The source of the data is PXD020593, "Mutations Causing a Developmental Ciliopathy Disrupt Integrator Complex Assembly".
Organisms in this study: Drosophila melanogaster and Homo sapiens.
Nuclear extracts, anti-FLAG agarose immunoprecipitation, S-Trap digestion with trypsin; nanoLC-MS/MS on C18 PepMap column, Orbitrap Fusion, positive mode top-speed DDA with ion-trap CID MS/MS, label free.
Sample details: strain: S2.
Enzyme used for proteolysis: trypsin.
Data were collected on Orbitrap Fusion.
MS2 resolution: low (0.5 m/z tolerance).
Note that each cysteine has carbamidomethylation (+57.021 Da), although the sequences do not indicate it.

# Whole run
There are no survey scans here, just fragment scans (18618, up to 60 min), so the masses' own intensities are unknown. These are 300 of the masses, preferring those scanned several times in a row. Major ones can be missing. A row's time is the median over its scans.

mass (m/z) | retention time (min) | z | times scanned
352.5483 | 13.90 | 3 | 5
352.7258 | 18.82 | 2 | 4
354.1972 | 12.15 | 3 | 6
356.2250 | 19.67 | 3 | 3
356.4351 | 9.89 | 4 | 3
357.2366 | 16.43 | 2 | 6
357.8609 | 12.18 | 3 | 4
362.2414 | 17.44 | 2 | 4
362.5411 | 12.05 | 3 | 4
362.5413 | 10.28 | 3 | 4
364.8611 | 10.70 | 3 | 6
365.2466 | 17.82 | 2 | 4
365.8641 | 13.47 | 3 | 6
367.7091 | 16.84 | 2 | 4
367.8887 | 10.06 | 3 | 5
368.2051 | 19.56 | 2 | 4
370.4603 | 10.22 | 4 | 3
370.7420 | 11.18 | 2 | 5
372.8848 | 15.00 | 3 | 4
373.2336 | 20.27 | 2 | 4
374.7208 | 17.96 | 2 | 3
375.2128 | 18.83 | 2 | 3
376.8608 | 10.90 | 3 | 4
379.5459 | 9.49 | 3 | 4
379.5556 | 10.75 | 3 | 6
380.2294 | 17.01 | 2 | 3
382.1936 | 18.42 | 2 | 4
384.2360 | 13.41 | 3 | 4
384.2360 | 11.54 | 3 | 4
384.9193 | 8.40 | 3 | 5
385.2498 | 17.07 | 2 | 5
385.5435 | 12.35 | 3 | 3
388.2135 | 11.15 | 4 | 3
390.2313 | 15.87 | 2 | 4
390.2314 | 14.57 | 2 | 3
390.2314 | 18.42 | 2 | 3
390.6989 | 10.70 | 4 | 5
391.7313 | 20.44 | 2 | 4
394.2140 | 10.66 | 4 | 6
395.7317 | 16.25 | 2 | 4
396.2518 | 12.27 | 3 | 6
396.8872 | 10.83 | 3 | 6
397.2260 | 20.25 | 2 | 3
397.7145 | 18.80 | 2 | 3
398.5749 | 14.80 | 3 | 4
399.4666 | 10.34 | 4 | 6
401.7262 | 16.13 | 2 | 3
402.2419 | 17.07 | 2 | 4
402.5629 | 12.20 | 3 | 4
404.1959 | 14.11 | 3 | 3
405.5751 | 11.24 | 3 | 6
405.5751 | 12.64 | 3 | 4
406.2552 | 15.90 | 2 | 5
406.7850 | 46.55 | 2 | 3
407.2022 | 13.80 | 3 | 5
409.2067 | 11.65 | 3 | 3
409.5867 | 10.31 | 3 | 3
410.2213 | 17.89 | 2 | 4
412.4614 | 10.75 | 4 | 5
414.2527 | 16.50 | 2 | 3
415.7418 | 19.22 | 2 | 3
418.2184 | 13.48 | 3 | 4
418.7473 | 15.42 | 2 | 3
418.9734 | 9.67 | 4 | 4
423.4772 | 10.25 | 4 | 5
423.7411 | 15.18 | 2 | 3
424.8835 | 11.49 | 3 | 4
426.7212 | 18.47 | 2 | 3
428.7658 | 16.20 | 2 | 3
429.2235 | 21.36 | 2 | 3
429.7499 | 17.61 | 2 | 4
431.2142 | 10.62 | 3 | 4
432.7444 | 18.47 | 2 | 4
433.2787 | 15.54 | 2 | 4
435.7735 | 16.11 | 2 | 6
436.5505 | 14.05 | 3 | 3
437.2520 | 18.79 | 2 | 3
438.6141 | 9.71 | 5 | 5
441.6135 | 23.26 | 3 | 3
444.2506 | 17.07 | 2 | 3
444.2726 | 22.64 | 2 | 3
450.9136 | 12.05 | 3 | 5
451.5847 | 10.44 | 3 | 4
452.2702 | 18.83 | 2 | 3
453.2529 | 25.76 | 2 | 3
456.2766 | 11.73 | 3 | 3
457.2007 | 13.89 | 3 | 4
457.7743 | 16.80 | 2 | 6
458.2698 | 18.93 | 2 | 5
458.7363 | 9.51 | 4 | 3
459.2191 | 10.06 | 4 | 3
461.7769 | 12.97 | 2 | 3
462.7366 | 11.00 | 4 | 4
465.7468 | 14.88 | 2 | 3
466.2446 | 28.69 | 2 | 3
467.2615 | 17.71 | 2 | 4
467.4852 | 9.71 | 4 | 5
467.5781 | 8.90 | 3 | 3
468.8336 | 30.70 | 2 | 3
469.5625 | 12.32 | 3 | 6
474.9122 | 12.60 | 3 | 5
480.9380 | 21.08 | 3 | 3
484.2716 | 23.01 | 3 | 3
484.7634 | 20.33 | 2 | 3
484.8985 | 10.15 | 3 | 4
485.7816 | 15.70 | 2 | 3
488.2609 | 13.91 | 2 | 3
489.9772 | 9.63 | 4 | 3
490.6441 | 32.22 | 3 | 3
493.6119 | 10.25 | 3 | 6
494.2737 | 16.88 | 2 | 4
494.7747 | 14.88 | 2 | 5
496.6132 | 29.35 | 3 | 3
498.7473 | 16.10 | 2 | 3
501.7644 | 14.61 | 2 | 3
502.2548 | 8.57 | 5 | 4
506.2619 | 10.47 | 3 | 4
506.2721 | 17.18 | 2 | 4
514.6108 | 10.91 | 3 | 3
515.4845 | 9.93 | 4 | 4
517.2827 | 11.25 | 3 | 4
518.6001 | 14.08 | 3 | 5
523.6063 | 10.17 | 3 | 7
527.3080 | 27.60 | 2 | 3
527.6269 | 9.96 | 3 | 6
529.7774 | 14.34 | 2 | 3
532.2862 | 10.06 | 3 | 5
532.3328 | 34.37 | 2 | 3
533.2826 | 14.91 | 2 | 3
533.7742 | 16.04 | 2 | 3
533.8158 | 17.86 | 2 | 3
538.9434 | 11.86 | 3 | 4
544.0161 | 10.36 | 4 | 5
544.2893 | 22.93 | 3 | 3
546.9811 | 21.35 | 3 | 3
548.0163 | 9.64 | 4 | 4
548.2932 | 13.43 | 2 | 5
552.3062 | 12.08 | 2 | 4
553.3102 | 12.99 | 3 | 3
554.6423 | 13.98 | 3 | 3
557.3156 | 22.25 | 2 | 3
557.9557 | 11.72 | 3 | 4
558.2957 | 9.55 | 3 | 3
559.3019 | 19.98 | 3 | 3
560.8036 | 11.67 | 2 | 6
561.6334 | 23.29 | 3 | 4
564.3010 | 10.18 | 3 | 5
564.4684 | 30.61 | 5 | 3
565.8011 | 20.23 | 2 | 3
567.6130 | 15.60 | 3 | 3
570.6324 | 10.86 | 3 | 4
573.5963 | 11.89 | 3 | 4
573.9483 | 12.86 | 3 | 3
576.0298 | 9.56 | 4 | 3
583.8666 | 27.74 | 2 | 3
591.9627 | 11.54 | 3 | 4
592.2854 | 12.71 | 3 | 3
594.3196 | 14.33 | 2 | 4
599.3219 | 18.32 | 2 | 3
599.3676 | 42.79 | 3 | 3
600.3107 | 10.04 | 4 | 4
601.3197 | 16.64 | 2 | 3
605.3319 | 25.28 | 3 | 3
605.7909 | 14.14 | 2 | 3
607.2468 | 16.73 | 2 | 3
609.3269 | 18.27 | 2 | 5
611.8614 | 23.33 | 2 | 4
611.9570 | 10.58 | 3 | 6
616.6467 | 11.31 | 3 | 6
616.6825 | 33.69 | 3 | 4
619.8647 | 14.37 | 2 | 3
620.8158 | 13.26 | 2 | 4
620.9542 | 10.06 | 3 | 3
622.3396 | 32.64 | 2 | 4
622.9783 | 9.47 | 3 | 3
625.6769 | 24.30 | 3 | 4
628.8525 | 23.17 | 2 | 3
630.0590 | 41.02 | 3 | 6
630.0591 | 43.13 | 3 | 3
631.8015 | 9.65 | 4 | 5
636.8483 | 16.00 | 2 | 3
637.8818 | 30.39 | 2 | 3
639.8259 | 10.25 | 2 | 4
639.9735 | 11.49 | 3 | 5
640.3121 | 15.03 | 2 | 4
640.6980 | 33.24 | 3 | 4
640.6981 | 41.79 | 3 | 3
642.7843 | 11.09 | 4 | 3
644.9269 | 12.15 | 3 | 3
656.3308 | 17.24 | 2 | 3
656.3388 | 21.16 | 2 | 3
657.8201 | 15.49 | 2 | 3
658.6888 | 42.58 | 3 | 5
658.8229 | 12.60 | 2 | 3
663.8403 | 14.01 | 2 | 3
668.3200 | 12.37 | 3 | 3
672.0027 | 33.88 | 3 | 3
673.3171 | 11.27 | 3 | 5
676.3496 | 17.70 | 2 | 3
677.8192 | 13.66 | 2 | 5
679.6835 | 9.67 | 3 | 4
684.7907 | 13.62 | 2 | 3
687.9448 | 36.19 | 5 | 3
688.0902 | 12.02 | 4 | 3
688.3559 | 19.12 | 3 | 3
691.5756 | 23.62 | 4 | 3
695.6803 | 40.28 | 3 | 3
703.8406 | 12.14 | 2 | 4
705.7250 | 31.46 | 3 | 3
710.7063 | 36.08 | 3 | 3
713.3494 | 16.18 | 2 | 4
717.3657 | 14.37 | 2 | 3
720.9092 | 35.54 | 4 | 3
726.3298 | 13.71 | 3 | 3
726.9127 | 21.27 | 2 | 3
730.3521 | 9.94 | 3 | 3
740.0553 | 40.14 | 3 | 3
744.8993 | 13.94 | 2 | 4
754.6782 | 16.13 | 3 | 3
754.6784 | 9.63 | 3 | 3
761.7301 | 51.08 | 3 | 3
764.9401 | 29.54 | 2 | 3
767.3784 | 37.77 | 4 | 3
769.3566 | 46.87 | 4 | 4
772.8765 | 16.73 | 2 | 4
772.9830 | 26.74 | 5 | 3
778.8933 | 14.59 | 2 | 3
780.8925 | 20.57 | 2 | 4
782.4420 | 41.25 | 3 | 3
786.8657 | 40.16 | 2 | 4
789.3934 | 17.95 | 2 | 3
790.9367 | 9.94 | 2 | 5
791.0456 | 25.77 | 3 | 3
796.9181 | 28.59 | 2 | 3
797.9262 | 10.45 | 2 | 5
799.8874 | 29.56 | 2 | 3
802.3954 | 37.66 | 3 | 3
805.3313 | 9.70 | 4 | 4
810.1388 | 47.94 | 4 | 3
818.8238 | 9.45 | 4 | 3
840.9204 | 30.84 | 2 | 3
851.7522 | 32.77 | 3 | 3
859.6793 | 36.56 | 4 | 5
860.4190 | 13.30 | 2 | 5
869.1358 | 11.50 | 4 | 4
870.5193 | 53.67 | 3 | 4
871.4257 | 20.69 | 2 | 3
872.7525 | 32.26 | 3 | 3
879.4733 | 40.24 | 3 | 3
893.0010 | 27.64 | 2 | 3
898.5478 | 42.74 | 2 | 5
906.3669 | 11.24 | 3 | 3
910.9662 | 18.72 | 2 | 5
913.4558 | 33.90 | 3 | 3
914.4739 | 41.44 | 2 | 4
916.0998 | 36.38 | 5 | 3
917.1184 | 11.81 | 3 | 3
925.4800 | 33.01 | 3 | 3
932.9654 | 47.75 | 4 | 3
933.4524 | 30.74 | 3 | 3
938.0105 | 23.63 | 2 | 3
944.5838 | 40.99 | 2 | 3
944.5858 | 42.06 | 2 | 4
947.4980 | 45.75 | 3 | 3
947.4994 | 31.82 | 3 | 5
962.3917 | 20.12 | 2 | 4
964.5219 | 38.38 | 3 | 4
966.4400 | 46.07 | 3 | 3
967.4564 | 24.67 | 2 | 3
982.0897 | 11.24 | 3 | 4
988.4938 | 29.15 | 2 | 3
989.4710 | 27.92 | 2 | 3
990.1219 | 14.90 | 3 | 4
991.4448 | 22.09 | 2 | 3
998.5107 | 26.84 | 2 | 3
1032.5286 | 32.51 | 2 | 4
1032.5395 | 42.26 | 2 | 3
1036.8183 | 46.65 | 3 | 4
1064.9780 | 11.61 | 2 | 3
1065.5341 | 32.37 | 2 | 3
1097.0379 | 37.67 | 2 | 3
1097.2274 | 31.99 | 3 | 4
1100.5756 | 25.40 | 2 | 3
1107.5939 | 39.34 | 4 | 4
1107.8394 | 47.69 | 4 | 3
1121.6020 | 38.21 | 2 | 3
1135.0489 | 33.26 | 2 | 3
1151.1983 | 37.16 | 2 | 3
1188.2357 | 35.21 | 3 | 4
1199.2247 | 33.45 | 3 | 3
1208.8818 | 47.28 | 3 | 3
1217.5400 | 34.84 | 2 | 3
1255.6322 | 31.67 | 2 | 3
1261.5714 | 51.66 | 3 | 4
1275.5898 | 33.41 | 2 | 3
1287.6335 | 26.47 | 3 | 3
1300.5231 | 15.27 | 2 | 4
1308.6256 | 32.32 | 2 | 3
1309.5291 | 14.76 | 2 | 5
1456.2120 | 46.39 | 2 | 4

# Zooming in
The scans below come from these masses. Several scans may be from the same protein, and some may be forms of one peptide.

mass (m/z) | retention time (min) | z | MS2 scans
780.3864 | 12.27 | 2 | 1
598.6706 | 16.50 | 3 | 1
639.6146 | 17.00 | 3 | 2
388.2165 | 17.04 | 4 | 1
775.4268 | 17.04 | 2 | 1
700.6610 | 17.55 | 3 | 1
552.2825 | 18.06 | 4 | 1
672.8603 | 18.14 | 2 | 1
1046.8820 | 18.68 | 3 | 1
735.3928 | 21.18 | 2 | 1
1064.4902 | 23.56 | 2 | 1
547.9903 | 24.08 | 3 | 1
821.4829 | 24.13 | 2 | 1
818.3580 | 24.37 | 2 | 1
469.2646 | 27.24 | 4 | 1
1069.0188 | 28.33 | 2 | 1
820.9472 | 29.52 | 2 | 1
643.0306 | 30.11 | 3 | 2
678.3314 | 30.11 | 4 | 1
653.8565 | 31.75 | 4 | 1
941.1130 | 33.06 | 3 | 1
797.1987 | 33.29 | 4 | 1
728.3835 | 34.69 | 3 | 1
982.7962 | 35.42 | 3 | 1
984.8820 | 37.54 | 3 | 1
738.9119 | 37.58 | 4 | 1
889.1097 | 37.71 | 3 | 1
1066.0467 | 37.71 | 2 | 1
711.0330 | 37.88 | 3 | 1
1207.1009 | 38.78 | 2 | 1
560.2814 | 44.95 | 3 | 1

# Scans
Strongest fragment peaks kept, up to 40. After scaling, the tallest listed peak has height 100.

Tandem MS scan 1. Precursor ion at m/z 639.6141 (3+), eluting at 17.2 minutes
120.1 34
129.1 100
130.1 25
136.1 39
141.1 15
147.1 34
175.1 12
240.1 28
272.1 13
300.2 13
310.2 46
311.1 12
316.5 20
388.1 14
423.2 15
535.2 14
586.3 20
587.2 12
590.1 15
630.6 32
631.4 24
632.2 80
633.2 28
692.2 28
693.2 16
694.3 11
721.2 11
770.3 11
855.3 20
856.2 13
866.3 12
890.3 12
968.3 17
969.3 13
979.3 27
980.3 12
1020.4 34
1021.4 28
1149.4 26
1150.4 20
Proposed peptide: SHYMAMSDQSFPSTTAR
Conf.: 90%
Not ruled out: nothing close
From: AMP deaminase (AMPdeam, X2JEY5)
Fragment annotation:
- y6+, 632.2
- imm(Y), 136.1
- imm(F), 120.1
- y6+ M+1, 633.2
- b12++, 692.2
- b5+, 590.1
- b3+, 388.1
- y5+, 535.2
- y1+, 175.1
- y8+, 866.3
- b6+, 721.2

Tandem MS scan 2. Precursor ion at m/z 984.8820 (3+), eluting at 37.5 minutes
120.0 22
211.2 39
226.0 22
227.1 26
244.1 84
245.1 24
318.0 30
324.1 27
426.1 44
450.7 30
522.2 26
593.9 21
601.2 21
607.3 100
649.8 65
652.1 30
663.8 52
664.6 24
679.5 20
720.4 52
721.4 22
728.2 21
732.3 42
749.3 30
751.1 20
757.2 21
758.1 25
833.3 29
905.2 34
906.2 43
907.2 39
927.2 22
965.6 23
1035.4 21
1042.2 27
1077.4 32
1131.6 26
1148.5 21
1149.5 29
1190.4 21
Proposed peptide: DIVIHHNVIDGILPLINNETPLSFLR
Conf.: 90%
Not ruled out: nothing close
From: Importin subunit alpha (Pen, P52295)
Fragment annotation:
- b11++, 607.3
- b12++, 663.8
- b13++, 720.4
- y6+, 732.3
- y5++, 318.0
- y11++, 652.1
- y7+, 833.3
- y4+, 522.2
- imm(F), 120.0
- y13++, 757.2
- y10+, 1190.4

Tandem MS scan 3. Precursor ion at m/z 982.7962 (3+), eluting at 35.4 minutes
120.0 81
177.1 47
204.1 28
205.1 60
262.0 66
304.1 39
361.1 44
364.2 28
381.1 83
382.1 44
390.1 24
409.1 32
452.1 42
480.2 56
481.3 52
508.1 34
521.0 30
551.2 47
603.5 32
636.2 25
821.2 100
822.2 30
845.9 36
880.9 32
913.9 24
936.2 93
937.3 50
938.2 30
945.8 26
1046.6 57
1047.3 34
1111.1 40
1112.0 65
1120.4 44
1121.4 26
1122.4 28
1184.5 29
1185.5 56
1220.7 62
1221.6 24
Proposed peptide: GFGFVAFETTEAAEAAVQALN(+0.98)GKDMGEGK
Conf.: 95%
Not ruled out: nothing close
From: Polyadenylate-binding protein (pAbp, P21187)
Fragment annotation:
- y8+, 821.2
- y9+, 936.2
- imm(F), 120.0
- b3+, 262.0
- b2+ or b4++, 205.1
- y21++, 1046.6
- y9+ M+1, 937.3
- a2+, 177.1
- y11+, 1120.4
- y22++, 1111.1
- b5+, 508.1
- b4+, 409.1
- y18++, 880.9
- y5+, 521.0
- y8+ M+1, 822.2
- y23++, 1184.5
- y2+, 204.1
- y19++, 945.8
- y11+ M+1, 1121.4
- y6+, 636.2
- y4+, 390.1
- b18++, 913.9

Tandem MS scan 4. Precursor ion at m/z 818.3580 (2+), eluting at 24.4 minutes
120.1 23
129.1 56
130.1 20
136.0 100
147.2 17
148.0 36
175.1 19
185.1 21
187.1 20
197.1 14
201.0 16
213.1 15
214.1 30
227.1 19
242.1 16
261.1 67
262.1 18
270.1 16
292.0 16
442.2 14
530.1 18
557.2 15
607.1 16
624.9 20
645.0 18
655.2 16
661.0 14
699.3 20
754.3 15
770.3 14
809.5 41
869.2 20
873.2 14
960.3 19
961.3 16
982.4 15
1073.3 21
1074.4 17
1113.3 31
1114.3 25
Proposed peptide: AEKYDFDEDYVIE
Conf.: 99%
Not ruled out: nothing close
From: Guanine nucleotide-binding protein-like 3 homolog (Ns1, Q8MT06)
Fragment annotation:
- imm(Y), 136.0
- y2+, 261.1
- precursor-H2O++, 809.5
- y1+, 148.0
- b9+, 1113.3
- b9+ M+1, 1114.3
- imm(F), 120.1
- b7+, 869.2
- b2+, 201.0
- b5+, 607.1
- b9++, 557.2
- b6+, 754.3

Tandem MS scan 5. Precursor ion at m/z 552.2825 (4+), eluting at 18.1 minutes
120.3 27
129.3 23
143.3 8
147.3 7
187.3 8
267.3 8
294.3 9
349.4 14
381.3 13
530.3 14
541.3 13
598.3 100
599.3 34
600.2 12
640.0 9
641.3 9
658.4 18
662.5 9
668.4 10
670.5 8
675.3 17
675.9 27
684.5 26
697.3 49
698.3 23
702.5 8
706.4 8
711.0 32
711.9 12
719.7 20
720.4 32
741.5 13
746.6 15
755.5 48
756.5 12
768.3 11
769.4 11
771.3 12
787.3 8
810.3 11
Proposed peptide: KITGPGNFIGHSGTAAVGCSFK
Conf.: 90%
Not ruled out: nothing close
From: FACT complex subunit Ssrp1 (Ssrp, Q05344)
Fragment annotation:
- y5+, 598.3
- y6+, 697.3
- b16++, 755.5
- y5+ M+1, 599.3
- b15++, 720.4
- b15-H2O++, 711.0
- imm(F), 120.3
- b14++, 684.5
- y6+ M+1, 698.3
- b16-H2O++, 746.6
- y6++, 349.4
- y3+, 381.3
- y4+, 541.3
- y7+, 768.3
- b7+, 668.4
- y13++, 640.0
- y2+, 294.3
- y1+, 147.3

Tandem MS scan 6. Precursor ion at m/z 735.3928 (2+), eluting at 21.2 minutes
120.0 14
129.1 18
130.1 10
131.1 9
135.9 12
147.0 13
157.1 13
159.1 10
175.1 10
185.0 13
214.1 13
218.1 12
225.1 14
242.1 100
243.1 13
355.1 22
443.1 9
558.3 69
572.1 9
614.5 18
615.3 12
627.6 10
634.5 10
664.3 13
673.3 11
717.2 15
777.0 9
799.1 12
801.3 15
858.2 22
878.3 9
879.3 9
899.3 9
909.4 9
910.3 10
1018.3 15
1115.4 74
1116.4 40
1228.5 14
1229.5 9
Proposed peptide: IQLPCGGAEGGLVAK
Conf.: 99%
Not ruled out: nothing close
From: Supporter of activation of yellow protein (e(y)3, Q9VWF2)
Fragment annotation:
- b2+, 242.1
- y12+, 1115.4
- y12++, 558.3
- y12+ M+1, 1116.4
- b3+, 355.1
- y10+, 858.2
- y1-H2O+, 129.1
- y11+, 1018.3
- y9+, 801.3
- b2-NH3+, 225.1
- y13+, 1228.5
- y1+, 147.0
- a2+, 214.1
- y2+, 218.1
- y7+, 673.3
- b9-NH3+, 909.4
- y13+ M+1, 1229.5

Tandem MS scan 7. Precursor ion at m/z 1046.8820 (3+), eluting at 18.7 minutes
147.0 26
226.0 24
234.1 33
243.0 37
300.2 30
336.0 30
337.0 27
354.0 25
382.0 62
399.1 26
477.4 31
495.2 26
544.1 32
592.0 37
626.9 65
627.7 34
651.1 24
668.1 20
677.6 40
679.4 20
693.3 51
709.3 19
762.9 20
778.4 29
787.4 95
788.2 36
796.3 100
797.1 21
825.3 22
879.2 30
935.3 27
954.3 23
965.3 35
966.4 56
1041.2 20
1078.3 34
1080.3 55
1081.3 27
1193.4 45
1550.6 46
Proposed peptide: VAGNIGGVGNNQKPPPIATTPGSGGPAGGAPGSGVK
Conf.: 90%
Not ruled out: nothing close
From: Protein strawberry notch (sno, A8JUV0)
Fragment annotation:
- y16++, 626.9
- y17++, 677.6
- y6+, 544.1
- b6-NH3+, 495.2
- y1+, 147.0
- y12+, 954.3
- precursor-H2O+++, 1041.2

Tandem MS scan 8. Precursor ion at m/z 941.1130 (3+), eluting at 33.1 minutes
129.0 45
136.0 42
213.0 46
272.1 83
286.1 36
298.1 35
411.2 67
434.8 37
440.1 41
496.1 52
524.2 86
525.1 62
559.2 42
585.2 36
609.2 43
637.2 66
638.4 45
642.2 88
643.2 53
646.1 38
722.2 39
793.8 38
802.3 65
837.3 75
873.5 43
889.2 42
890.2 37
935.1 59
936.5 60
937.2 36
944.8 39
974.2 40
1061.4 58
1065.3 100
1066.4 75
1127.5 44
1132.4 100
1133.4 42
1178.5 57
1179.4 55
Proposed peptide: QSDPDVPSTSAAMENIIEVDYSSLPR
Conf.: 90%
Not ruled out: nothing close
From: Structural maintenance of chromosomes protein (SMC1, Q9VCD8)
Fragment annotation:
- b21++, 1132.4
- y9+, 1065.3
- b6+, 642.2
- y2+, 272.1
- y7+, 837.3
- y9+ M+1, 1066.4
- y8+, 936.5
- precursor-H2O+++, 935.1
- y10+, 1178.5
- imm(Y), 136.0
- y5+, 559.2
- y6+, 722.2

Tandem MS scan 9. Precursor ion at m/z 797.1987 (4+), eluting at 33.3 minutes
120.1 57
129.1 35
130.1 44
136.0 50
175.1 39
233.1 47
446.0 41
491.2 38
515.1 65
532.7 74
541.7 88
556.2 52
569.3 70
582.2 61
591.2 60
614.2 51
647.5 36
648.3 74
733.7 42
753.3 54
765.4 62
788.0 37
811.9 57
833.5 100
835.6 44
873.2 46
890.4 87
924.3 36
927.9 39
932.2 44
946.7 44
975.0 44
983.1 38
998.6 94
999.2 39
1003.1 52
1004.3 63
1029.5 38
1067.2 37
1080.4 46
Proposed peptide: HRPYNLAETVLILHYLAQYHALPIALR
Conf.: 99%
Not ruled out: nothing close
From: Uncharacterized protein, isoform D (Dmel\CG31974, M9PDQ9)
Fragment annotation:
- y14++, 833.5
- b9++, 541.7
- y8+, 890.4
- y5+, 569.3
- y13++, 765.4
- b10++ or y10++, 591.2
- b20+++, 811.9
- y7+, 753.3
- y17++ or b17++, 1003.1
- y14+++, 556.2
- imm(Y), 136.0
- b22+++, 873.2
- b21+++, 835.6
- y16++, 946.7
- y1+, 175.1
- b8++, 491.2
- b18++, 1067.2

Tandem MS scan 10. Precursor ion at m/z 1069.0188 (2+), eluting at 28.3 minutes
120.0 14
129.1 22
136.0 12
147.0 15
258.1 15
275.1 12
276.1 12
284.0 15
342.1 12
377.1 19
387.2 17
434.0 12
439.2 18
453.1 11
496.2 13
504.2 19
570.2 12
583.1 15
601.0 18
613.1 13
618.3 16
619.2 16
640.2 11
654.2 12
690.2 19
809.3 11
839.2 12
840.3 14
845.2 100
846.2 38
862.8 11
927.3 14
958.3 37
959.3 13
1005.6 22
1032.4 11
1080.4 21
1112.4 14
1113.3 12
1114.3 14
Proposed peptide: AVLFATGNALVCETPEDAMK
Conf.: 90%
Not ruled out: nothing close
From: Structural maintenance of chromosomes protein (SMC1, Q9VCD8)
Fragment annotation:
- b9+, 845.2
- b9+ M+1, 846.2
- b10+, 958.3
- y1-H2O+, 129.1
- y9+, 1080.4
- y6+, 690.2
- b3+, 284.0
- y1+, 147.0
- imm(F), 120.0
- y17++, 927.3
- b10+ M+1, 959.3

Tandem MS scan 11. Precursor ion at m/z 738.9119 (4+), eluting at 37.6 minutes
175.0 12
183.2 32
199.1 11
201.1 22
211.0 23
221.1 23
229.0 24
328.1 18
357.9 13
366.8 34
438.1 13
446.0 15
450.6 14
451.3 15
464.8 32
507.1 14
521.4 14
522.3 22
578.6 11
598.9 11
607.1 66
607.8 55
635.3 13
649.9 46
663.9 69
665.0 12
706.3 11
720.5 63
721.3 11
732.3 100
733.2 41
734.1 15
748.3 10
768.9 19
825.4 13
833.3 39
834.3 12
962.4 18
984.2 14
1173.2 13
The same neutral mass as scan 2, at another charge and at about the same time. Recurring here: that scan's b11++, b12++, b13++, y4+, y6+ and y7+.
Proposed peptide: DIVIHHNVIDGILPLINNETPLSFLR
Conf.: 99%
Not ruled out: nothing close
From: Importin subunit alpha (Pen, P52295)
Fragment annotation:
- y6+, 732.3
- b12++, 663.9
- b11++, 607.1
- b13++, 720.5
- y6+ M+1, 733.2
- y7+, 833.3
- y6++, 366.8
- b8++, 464.8
- b2+, 229.0
- b4++, 221.1
- b2-H2O+, 211.0
- y4+, 522.3
- a2+, 201.1
- b14++, 768.9
- b3+, 328.1
- y8+, 962.4
- b9++, 521.4
- y5+, 635.3
- b15++, 825.4
- y7+ M+1, 834.3
- y1+, 175.0
- y13-H2O++, 748.3

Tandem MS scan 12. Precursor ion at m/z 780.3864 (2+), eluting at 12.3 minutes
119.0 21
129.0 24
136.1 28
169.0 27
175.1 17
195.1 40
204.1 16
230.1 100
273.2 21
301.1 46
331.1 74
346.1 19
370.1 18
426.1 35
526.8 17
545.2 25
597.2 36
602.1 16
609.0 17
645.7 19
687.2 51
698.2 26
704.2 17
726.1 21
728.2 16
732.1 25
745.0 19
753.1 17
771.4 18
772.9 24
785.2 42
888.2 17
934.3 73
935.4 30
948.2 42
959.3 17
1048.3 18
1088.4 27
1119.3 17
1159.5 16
Proposed peptide: APSNAANPSSSLATSGK
Conf.: 90%
Not ruled out: nothing close
From: NF-kappa-B inhibitor cactus (cact, Q03017)
Fragment annotation:
- y10+, 934.3
- y10+ M+1, 935.4
- b2+, 169.0
- y1-H2O+, 129.0
- y3-H2O+, 273.2
- y16++, 745.0
- precursor-H2O++, 771.4
- y11+, 1048.3
- b4+, 370.1
- y2+, 204.1

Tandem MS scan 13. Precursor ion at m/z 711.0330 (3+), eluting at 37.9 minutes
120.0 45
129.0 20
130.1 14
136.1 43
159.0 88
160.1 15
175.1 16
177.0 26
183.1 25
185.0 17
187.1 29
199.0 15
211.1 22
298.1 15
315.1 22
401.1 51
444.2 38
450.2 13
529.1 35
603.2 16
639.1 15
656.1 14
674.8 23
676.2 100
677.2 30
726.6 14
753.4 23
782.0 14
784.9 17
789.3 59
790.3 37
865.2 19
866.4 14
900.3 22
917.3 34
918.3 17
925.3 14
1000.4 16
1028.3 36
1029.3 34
Proposed peptide: LPPLTN(+0.98)DLYWQIFQPER
Conf.: 85%
Not ruled out: nothing close
From: Uncharacterized protein, isoform D (Dmel\CG31974, M9PDQ9)
Fragment annotation:
- y5+, 676.2
- imm(W), 159.0
- y6+, 789.3
- y3+, 401.1
- imm(F), 120.0
- imm(Y), 136.1
- y6+ M+1, 790.3
- b9+, 1028.3
- y4+, 529.1
- y7+, 917.3
- y5+ M+1, 677.2
- a2+, 183.1
- y7-NH3+, 900.3
- b2+ or b4++, 211.1
- b8+, 865.2
- y7+ M+1, 918.3
- y16-H2O++ or a9+, 1000.4
- y1+, 175.1
- b8+ M+1, 866.4

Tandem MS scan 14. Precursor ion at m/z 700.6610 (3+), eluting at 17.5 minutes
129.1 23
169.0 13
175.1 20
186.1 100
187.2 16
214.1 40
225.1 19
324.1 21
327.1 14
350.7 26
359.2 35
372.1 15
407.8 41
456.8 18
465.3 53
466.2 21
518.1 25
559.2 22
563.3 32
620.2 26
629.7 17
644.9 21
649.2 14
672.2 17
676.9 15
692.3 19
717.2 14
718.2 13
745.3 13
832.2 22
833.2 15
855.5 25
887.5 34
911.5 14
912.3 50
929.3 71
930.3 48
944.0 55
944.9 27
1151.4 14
Proposed peptide: ANEHAPPPPEMPSWQQQR
Conf.: 99%
Not ruled out: nothing close
From: SD08037p (CG5913, Q960C1)
Fragment annotation:
- b2+, 186.1
- y7+, 929.3
- y7++, 465.3
- y7-NH3+, 912.3
- y7+ M+1, 930.3
- b8++, 407.8
- b7++, 359.2
- b6+, 620.2
- y6+, 832.2
- y4+, 559.2
- y1+, 175.1
- y11++, 692.3
- y6+ M+1, 833.2
- b7+, 717.2
- b9+ or y7-H2O+, 911.5
- b2-NH3+, 169.0
- y5+, 745.3

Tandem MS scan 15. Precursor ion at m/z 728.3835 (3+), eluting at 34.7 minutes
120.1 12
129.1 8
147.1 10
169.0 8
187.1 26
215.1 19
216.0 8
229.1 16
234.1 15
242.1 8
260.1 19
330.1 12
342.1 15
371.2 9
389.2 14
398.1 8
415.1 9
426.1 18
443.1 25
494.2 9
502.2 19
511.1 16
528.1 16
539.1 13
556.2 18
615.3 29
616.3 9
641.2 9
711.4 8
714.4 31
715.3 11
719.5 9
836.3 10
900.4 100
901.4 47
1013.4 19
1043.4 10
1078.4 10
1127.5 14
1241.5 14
Proposed peptide: LDCLITDIKDILDSLGYSK selected as M+1
Conf.: 90%
Not ruled out: nothing close
Fragment annotation:
- b5+, 615.3
- b4+, 502.2
- y10++, 556.2
- b2+, 229.1
- y2+, 234.1
- b3+, 389.2
- y1+, 147.1
- b5+ M+1, 616.3
- y1-H2O+, 129.1

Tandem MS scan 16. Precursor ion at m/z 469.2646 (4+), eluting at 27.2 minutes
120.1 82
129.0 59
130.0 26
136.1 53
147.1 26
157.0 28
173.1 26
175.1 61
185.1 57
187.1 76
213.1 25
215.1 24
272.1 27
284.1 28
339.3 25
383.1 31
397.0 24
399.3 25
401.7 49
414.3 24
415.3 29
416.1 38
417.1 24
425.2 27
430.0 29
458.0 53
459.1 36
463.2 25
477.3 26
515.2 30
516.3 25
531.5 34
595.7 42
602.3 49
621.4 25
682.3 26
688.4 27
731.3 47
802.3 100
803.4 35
Proposed peptide: VGDVKDPFTIAESVLKR
Conf.: 99%
Not ruled out: nothing close
From: Guanine nucleotide-binding protein-like 3 homolog (Ns1, Q8MT06)
Fragment annotation:
- y7+, 802.3
- imm(F), 120.1
- y1+, 175.1
- a2+, 129.0
- y8++, 458.0
- y7++, 401.7
- y5+, 602.3
- y6+, 731.3
- y3+, 416.1
- y7+ M+1, 803.4
- y4+, 515.2
- b8++, 430.0
- b2+, 157.0
- y12++, 688.4
- b3+, 272.1

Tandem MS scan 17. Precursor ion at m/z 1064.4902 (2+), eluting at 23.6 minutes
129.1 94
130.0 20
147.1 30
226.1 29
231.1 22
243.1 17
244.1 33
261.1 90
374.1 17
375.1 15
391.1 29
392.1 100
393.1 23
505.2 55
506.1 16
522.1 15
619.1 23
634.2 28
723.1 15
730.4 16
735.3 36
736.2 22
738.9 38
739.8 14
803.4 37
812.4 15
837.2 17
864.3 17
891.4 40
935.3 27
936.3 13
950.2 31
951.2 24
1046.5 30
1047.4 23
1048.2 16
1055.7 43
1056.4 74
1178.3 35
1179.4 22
Proposed peptide: KFDMNSNIDQAETEIMNK
Conf.: 99%
Not ruled out: nothing close
From: Uncharacterized protein, isoform D (Dmel\CG31974, M9PDQ9)
Fragment annotation:
- y3+, 392.1
- y1-H2O+, 129.1
- y2+, 261.1
- precursor-NH3++, 1056.4
- y4+, 505.2
- precursor-H2O++, 1055.7
- y6+, 735.3
- y10+, 1178.3
- b8+, 950.2
- y1+, 147.1
- b3+, 391.1
- y5+, 634.2
- y8+, 935.3
- b8+ M+1, 951.2
- y3+ M+1, 393.1
- b5-NH3+, 619.1
- y10+ M+1, 1179.4
- y6+ M+1, 736.2
- b3-NH3+ or y3-H2O+, 374.1
- y2-H2O+, 243.1
- y7+, 864.3
- b7+, 837.2
- y4+ M+1, 506.1
- b4+, 522.1
- b14++, 812.4
- b6+, 723.1
- y8+ M+1, 936.3

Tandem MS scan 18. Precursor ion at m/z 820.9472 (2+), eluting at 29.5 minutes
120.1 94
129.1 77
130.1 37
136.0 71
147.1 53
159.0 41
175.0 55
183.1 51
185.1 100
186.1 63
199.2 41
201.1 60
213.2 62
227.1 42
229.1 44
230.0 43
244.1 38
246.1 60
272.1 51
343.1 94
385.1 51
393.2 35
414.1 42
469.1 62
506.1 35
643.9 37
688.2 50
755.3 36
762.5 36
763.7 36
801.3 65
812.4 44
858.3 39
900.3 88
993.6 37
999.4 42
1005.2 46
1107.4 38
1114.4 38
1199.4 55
Proposed peptide: VIENADVVLEVVDAR
Conf.: 99%
Not ruled out: nothing close
From: Guanine nucleotide-binding protein-like 3 homolog (Ns1, Q8MT06)
Fragment annotation:
- a2+, 185.1
- y8+, 900.3
- y7+, 801.3
- b2+, 213.2
- y2+, 246.1
- y1+, 175.0
- y6+, 688.2
- y9+, 999.4
- y10+, 1114.4

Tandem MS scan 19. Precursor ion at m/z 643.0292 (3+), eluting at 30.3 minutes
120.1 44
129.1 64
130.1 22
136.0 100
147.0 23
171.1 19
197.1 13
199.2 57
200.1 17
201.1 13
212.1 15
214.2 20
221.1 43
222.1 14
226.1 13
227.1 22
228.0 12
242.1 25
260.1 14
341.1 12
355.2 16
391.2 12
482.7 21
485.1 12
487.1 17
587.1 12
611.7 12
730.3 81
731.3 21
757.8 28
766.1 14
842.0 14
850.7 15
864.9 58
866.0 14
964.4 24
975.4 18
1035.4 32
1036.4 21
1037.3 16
Proposed peptide: LIQIPNICPFKDDILK
Conf.: 90%
Not ruled out: nothing close
From: Guanine nucleotide-binding protein-like 3 homolog (Ns1, Q8MT06)
Fragment annotation:
- y12++, 730.3
- y1-H2O+, 129.1
- a2+, 199.2
- imm(F), 120.1
- y2-H2O+, 242.1
- y1+, 147.0
- b2+, 227.1
- y6+, 731.3
- y8+, 975.4
- b3+ or y3-H2O+, 355.2
- y14++, 850.7
- y2+, 260.1
- y14-H2O++, 842.0

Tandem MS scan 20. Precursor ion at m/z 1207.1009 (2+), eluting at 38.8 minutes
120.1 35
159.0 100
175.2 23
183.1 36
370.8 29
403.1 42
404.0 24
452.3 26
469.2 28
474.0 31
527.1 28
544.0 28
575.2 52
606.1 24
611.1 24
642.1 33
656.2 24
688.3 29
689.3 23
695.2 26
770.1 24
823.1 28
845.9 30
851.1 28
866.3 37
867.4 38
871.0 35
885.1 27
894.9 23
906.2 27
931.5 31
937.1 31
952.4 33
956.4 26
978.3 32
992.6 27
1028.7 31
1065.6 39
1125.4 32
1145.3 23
Proposed peptide: LGLWGQGTAFGNFNDFITAVER
Conf.: 90%
Not ruled out: nothing close
From: Protein strawberry notch (sno, A8JUV0)
Fragment annotation:
- imm(W), 159.0
- y5+, 575.2
- y3+, 403.1
- y19++, 1065.6
- b9-H2O+, 866.3
- imm(F), 120.1
- y4+, 474.0
- y6+, 688.3
- b5+, 527.1
- b4-H2O+, 452.3
- b7-NH3+, 695.2

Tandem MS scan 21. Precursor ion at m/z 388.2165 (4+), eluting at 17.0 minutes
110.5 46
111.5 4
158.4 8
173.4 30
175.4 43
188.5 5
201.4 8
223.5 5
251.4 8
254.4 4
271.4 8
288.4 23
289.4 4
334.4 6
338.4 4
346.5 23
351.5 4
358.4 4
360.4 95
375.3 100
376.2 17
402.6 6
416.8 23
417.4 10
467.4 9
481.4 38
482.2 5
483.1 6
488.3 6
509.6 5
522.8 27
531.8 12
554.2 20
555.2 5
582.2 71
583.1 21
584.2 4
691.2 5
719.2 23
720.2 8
Proposed peptide: NRDPVHLETLSIR
Conf.: 99%
Not ruled out: nothing close
From: Probable small nuclear ribonucleoprotein Sm D1 (SmD1, Q9VU02)
Fragment annotation:
- y3+, 375.3
- b6++, 360.4
- b5+, 582.2
- y1+, 175.4
- b8++, 481.4
- b9-H2O++, 522.8
- y2+, 288.4
- a5+, 554.2
- y3+ M+1, 376.2
- b9++, 531.8
- b2+ or y2-NH3+, 271.4
- b4+, 483.1
- y4+, 488.3

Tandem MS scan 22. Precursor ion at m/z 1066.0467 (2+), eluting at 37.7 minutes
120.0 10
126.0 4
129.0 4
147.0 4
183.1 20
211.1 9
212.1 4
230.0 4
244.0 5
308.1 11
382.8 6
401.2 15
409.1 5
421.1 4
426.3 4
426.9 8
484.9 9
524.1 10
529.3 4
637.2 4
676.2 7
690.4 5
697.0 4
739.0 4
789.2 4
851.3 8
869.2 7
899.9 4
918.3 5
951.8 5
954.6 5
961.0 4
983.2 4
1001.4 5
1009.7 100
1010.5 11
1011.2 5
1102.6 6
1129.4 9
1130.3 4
The same neutral mass as scan 13, at another charge and at about the same time. Recurring here: scan 13's y3+, y4+, y5+ and y6+.
Proposed peptide: LPPLTN(+0.98)DLYWQIFQPER
Conf.: 80%
Not ruled out: LPPLTNDLYWQ(+0.98)IFQPER (confidence 15%)
Positional isomers that this scan does not fully resolve.
From: Uncharacterized protein, isoform D (Dmel\CG31974, M9PDQ9)
Fragment annotation (top candidate):
- y16++, 1009.7
- a2+, 183.1
- y3+, 401.2
- b3+, 308.1
- imm(F), 120.0
- b2+, 211.1
- y5+, 676.2
- y10++, 690.4
- b6+, 637.2
- y15++, 961.0
- y6+, 789.2
- b4+, 421.1
- y4+, 529.3

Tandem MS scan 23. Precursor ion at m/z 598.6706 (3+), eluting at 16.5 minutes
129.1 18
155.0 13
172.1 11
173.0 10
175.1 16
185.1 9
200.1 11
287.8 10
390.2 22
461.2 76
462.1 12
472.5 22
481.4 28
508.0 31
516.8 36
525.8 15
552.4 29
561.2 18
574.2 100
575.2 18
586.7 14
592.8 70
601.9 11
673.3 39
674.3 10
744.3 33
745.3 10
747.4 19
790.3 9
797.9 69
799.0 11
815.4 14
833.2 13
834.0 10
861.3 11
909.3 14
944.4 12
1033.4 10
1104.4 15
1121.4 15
Proposed peptide: QATGPRPVATAAVLATNR
Conf.: 99%
Not ruled out: nothing close
From: AMP deaminase (AMPdeam, X2JEY5)
Fragment annotation:
- y5+, 574.2
- y4+, 461.2
- y16++, 797.9
- y6+, 673.3
- b11-H2O++, 516.8
- y7+, 744.3
- b12-H2O++, 552.4
- b10-H2O++, 481.4
- y3+, 390.2
- y15++, 747.4
- b12++, 561.2
- y5+ M+1, 575.2
- y1+, 175.1
- b12+, 1121.4
- b11++, 525.8
- y8+, 815.4
- y4+ M+1, 462.1
- b2+, 200.1
- b13-H2O++, 601.9
- a2+, 172.1
- y6+ M+1, 674.3
- y5++, 287.8
- y7+ M+1, 745.3
- b8-NH3+, 790.3

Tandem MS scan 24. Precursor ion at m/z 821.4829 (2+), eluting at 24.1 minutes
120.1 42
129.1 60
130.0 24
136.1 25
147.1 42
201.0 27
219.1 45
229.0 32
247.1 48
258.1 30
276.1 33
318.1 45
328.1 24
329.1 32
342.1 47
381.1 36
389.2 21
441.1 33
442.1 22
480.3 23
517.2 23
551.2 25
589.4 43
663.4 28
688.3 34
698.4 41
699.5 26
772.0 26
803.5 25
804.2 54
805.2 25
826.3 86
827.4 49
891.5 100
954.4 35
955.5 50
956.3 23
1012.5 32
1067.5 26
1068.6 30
Proposed peptide: VFAEQLKPLVQLEK
Conf.: 99%
Not ruled out: nothing close
From: Mediator of RNA polymerase II transcription subunit 18 (MED18, Q9XZT1)
Fragment annotation:
- y7+, 826.3
- y1-H2O+, 129.1
- y7+ M+1, 827.4
- b2+, 247.1
- a2+, 219.1
- b3+, 318.1
- imm(F), 120.1
- y1+, 147.1
- y12++, 698.4
- y8+, 954.4
- b6+, 688.3
- y2+, 276.1
- b2-H2O+, 229.0
- y11++, 663.4
- y13++, 772.0
- y9+, 1067.5
- y4+, 517.2
- y3+, 389.2

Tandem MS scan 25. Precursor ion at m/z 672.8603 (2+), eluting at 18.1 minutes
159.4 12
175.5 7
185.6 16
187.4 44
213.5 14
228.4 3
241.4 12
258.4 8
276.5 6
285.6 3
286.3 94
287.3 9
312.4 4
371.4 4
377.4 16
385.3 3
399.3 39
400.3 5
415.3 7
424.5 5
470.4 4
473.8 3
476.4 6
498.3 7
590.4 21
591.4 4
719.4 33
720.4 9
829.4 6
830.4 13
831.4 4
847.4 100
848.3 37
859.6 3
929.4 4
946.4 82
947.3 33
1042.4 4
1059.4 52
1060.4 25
Proposed peptide: DAVLVQENVTTR
Conf.: 99%
Not ruled out: nothing close
From: Uncharacterized protein, isoform D (Dmel\CG31974, M9PDQ9)
Fragment annotation:
- y7+, 847.4
- b3+, 286.3
- y8+, 946.4
- y9+, 1059.4
- b2+, 187.4
- b4+, 399.3
- y7+ M+1, 848.3
- y8+ M+1, 947.3
- y6+, 719.4
- y9+ M+1, 1060.4
- y5+, 590.4
- y3+, 377.4
- y7-NH3+, 830.4
- a2+, 159.4
- y6+ M+1, 720.4
- y7-H2O++, 415.3
- b5+, 498.3
- y2+, 276.5
- y7-H2O+, 829.4
- y4+, 476.4
- y7++, 424.5
- b4+ M+1, 400.3
- y5+ M+1, 591.4
- y7-NH3+ M+1, 831.4
- a4+, 371.4
- a5+, 470.4
- y8++, 473.8

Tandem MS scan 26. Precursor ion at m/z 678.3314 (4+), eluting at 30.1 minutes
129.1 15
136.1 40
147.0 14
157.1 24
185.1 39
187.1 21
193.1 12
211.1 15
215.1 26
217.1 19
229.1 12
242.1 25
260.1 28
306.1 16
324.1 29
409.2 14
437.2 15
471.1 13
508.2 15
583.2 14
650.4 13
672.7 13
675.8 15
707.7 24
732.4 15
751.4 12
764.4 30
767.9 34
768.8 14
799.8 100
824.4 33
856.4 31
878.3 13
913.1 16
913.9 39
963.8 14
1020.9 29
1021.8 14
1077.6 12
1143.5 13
Proposed peptide: LAIQMLDVYQYMHSN(+0.98)GYVHADLK
Conf.: 55%
Not ruled out: LAIQMLDVYQ(+0.98)YMHSNGYVHADLK (confidence 10%)
Positional isomers that this scan does not fully resolve.
From: Nucleosomal histone kinase 1 (ball, Q7KRY6), if the peptide is right
Fragment annotation (top candidate):
- imm(Y), 136.1
- y15++, 913.9
- b2+, 185.1
- y13++, 767.9
- y17++, 1020.9
- y2+, 260.1
- a2+, 157.1
- y1-H2O+, 129.1
- y5+, 583.2
- y16++, 963.8
- y1+, 147.0
- y19++, 1143.5
- y18++, 1077.6

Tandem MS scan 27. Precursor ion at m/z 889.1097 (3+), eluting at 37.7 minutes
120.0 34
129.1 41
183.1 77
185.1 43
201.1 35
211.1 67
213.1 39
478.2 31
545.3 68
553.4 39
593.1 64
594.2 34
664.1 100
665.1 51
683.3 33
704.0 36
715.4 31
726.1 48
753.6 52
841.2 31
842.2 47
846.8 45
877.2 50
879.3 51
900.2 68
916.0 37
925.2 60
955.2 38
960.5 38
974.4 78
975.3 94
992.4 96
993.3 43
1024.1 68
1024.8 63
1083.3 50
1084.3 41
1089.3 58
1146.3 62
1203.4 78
Proposed peptide: LPPNTLDQLIDELGGPDNVAEMTGR
Conf.: 90%
Not ruled out: nothing close
From: Protein strawberry notch (sno, A8JUV0)
Fragment annotation:
- y6+, 664.1
- b9+ or y9+, 992.4
- y12+, 1203.4
- b9-H2O+, 974.4
- a2+, 183.1
- y5+, 593.1
- y11+, 1146.3
- y10+, 1089.3
- b8+, 879.3
- y6+ M+1, 665.1
- y8+, 877.2

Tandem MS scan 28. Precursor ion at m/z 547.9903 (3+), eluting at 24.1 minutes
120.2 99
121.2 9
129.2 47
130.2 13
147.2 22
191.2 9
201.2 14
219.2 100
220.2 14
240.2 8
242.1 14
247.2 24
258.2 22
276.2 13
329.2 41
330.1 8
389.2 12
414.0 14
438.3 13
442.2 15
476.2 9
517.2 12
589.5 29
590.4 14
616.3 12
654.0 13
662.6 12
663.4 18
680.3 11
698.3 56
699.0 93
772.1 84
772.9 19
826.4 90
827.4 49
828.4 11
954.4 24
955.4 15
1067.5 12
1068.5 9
The same neutral mass as scan 24, in a different charge state and at about the same time. Shared peaks include scan 24's y3+, y4+, y7+, y8+, y9+, y11++, y12++ and y13++.
Proposed peptide: VFAEQLKPLVQLEK
Conf.: 99%
Not ruled out: nothing close
From: Mediator of RNA polymerase II transcription subunit 18 (MED18, Q9XZT1)
Fragment annotation:
- a2+, 219.2
- imm(F), 120.2
- y7+, 826.4
- y13++, 772.1
- y12++, 698.3
- y7+ M+1, 827.4
- y1-H2O+, 129.2
- y10-H2O++, 589.5
- b2+, 247.2
- y8+, 954.4
- y2-H2O+, 258.2
- y1+, 147.2
- y11++, 663.4
- y8+ M+1, 955.4
- y7++, 414.0
- y11-H2O++, 654.0
- y2+, 276.2
- y9+, 1067.5
- y5+, 616.3
- y3+, 389.2
- y4+, 517.2
- y9+ M+1, 1068.5

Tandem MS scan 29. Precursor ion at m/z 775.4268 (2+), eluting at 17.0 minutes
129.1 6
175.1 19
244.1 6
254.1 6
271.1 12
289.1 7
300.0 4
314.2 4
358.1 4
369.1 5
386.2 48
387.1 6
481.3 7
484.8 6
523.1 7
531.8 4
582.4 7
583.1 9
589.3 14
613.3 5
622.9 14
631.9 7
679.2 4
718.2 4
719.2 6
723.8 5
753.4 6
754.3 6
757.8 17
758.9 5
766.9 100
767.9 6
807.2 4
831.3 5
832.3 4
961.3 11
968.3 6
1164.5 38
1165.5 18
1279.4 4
Proposed peptide: NRDPVHLETLSIR
Conf.: 99%
Not ruled out: nothing close
From: Probable small nuclear ribonucleoprotein Sm D1 (SmD1, Q9VU02)
Fragment annotation:
- b3+, 386.2
- y10+, 1164.5
- y1+, 175.1
- y10+ M+1, 1165.5
- y5+, 589.3
- b11-H2O++, 622.9
- b2+, 271.1
- b8+, 961.3
- y10++, 583.1
- b5+, 582.4
- y8++, 484.8
- y8+, 968.3
- b2-NH3+, 254.1
- b3+ M+1, 387.1
- b6+, 719.2
- b3-NH3+, 369.1
- y7+, 831.3
- y11+, 1279.4

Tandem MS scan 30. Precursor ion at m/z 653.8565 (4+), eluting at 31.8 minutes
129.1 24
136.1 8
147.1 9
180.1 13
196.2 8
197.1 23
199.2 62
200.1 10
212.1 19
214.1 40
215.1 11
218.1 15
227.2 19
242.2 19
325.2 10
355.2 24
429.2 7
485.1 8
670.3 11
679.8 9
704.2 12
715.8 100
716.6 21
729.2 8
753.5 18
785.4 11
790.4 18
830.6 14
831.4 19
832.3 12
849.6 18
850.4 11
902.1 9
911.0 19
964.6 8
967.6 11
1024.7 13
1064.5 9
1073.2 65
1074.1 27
Compared with scan 19, this peptide measures about 685.33 Da heavier. The peaks in common include scan 19's b2+ and y1+. Moved by the same mass, divided by the ion's charge: that scan's y12++ to 1073.2 (y18++ here).
Proposed peptide: LIQIPNICPFKDDILKEVEEAK
Conf.: 99%
Not ruled out: nothing close
From: Guanine nucleotide-binding protein-like 3 homolog (Ns1, Q8MT06)
Fragment annotation:
- y18+++, 715.8
- y18++, 1073.2
- a2+, 199.2
- y1-H2O+, 129.1
- b3+, 355.2
- y15++, 911.0
- b2+, 227.2
- y14++, 831.4
- y19+++, 753.5
- y2+, 218.1
- y17++, 1024.7
- y6+, 704.2
- y16++, 967.6
- y1+, 147.1
- y15-H2O++, 902.1

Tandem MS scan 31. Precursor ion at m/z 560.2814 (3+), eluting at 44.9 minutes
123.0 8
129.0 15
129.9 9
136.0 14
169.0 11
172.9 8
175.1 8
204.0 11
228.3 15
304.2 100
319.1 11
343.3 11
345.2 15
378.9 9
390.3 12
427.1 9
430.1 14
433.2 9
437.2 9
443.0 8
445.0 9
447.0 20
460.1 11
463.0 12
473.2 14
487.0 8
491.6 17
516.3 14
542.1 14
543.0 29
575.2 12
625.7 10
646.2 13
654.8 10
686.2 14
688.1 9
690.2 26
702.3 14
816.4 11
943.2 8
Proposed peptide: EAGGGGKEEGAQHAKPR
Conf.: 55%
Not ruled out: GSTVDREASEKELEK selected as M+1 (confidence 15%)
The evidence is split between these peptides.
From: Ca[2+]-channel protein alpha[[1]] subunit T, isoform F (Ca-alpha1T, M9PGH9), if the peptide is right
Fragment annotation (top candidate):
- b8+, 686.2
- y12++, 654.8
- y11++, 625.7
- y8++, 433.2
- y1+, 175.1
- b11+, 943.2

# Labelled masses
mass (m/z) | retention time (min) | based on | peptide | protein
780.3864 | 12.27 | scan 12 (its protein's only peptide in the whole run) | APSNAANPSSSLATSGK | cact (rests on one peptide)
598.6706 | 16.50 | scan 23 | QATGPRPVATAAVLATNR | AMPdeam
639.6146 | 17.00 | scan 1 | SHYMAMSDQSFPSTTAR | AMPdeam
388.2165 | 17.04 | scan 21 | NRDPVHLETLSIR | SmD1
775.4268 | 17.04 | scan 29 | NRDPVHLETLSIR | SmD1
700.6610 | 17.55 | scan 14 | ANEHAPPPPEMPSWQQQR | SD08037p (Q960C1)
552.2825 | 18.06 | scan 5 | KITGPGNFIGHSGTAAVGCSFK | Ssrp
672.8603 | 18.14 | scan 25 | DAVLVQENVTTR | Uncharacterized protein, isoform D (M9PDQ9)
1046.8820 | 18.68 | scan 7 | VAGNIGGVGNNQKPPPIATTPGSGGPAGGAPGSGVK | sno
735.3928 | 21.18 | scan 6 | IQLPCGGAEGGLVAK | e(y)3
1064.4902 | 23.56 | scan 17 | KFDMNSNIDQAETEIMNK | Uncharacterized protein, isoform D (M9PDQ9)
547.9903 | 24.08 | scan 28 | VFAEQLKPLVQLEK | MED18
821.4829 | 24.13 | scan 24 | VFAEQLKPLVQLEK | MED18
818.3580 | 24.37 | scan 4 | AEKYDFDEDYVIE | Ns1
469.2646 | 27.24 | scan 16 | VGDVKDPFTIAESVLKR | Ns1
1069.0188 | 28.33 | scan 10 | AVLFATGNALVCETPEDAMK | SMC1
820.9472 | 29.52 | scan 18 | VIENADVVLEVVDAR | Ns1
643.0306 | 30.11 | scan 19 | LIQIPNICPFKDDILK | Ns1
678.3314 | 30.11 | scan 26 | LAIQMLDVYQYMHSN(+0.98)GYVHADLK (uncertain) | ball, if the peptide is right
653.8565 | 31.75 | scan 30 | LIQIPNICPFKDDILKEVEEAK | Ns1
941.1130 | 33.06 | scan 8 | QSDPDVPSTSAAMENIIEVDYSSLPR | SMC1
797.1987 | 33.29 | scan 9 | HRPYNLAETVLILHYLAQYHALPIALR | Uncharacterized protein, isoform D (M9PDQ9)
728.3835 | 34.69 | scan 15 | LDCLITDIKDILDSLGYSK selected as M+1 | -
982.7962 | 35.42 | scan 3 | GFGFVAFETTEAAEAAVQALN(+0.98)GKDMGEGK | pAbp
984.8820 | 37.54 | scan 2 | DIVIHHNVIDGILPLINNETPLSFLR | Pen
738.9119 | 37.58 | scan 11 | DIVIHHNVIDGILPLINNETPLSFLR | Pen
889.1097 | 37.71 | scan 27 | LPPNTLDQLIDELGGPDNVAEMTGR | sno
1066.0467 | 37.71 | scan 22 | LPPLTN(+0.98)DLYWQIFQPER (site uncertain) | Uncharacterized protein, isoform D (M9PDQ9)
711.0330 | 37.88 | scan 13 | LPPLTN(+0.98)DLYWQIFQPER | Uncharacterized protein, isoform D (M9PDQ9)
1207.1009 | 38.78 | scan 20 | LGLWGQGTAFGNFNDFITAVER | sno
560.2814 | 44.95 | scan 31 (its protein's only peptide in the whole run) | EAGGGGKEEGAQHAKPR (uncertain) | Ca-alpha1T, if the peptide is right (rests on one peptide)

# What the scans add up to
- Scans 1 and 23: 2 peptides of AMP deaminase (AMPdeam, X2JEY5). These scans cover residues 118-135 and 192-208 of its 798 residues.
- Scans 4, 16, 18, 19 and 30: 5 peptides of Guanine nucleotide-binding protein-like 3 homolog (Ns1, Q8MT06). These scans cover residues 50-71, 147-161, 341-357 and 569-581 of its 581 residues.
- Scans 7, 20 and 27: 3 peptides of Protein strawberry notch (sno, A8JUV0). These scans cover residues 308-343, 682-703 and 1125-1149 of its 1653 residues.
- Scans 8 and 10: 2 peptides of Structural maintenance of chromosomes protein (SMC1, Q9VCD8). These scans cover residues 633-652 and 976-1001 of its 1238 residues.
- Scans 9, 13, 17, 22 and 25: 4 peptides of Uncharacterized protein, isoform D (Dmel\CG31974, M9PDQ9). These scans cover residues 66-82, 136-147, 155-181 and 198-215 of its 416 residues.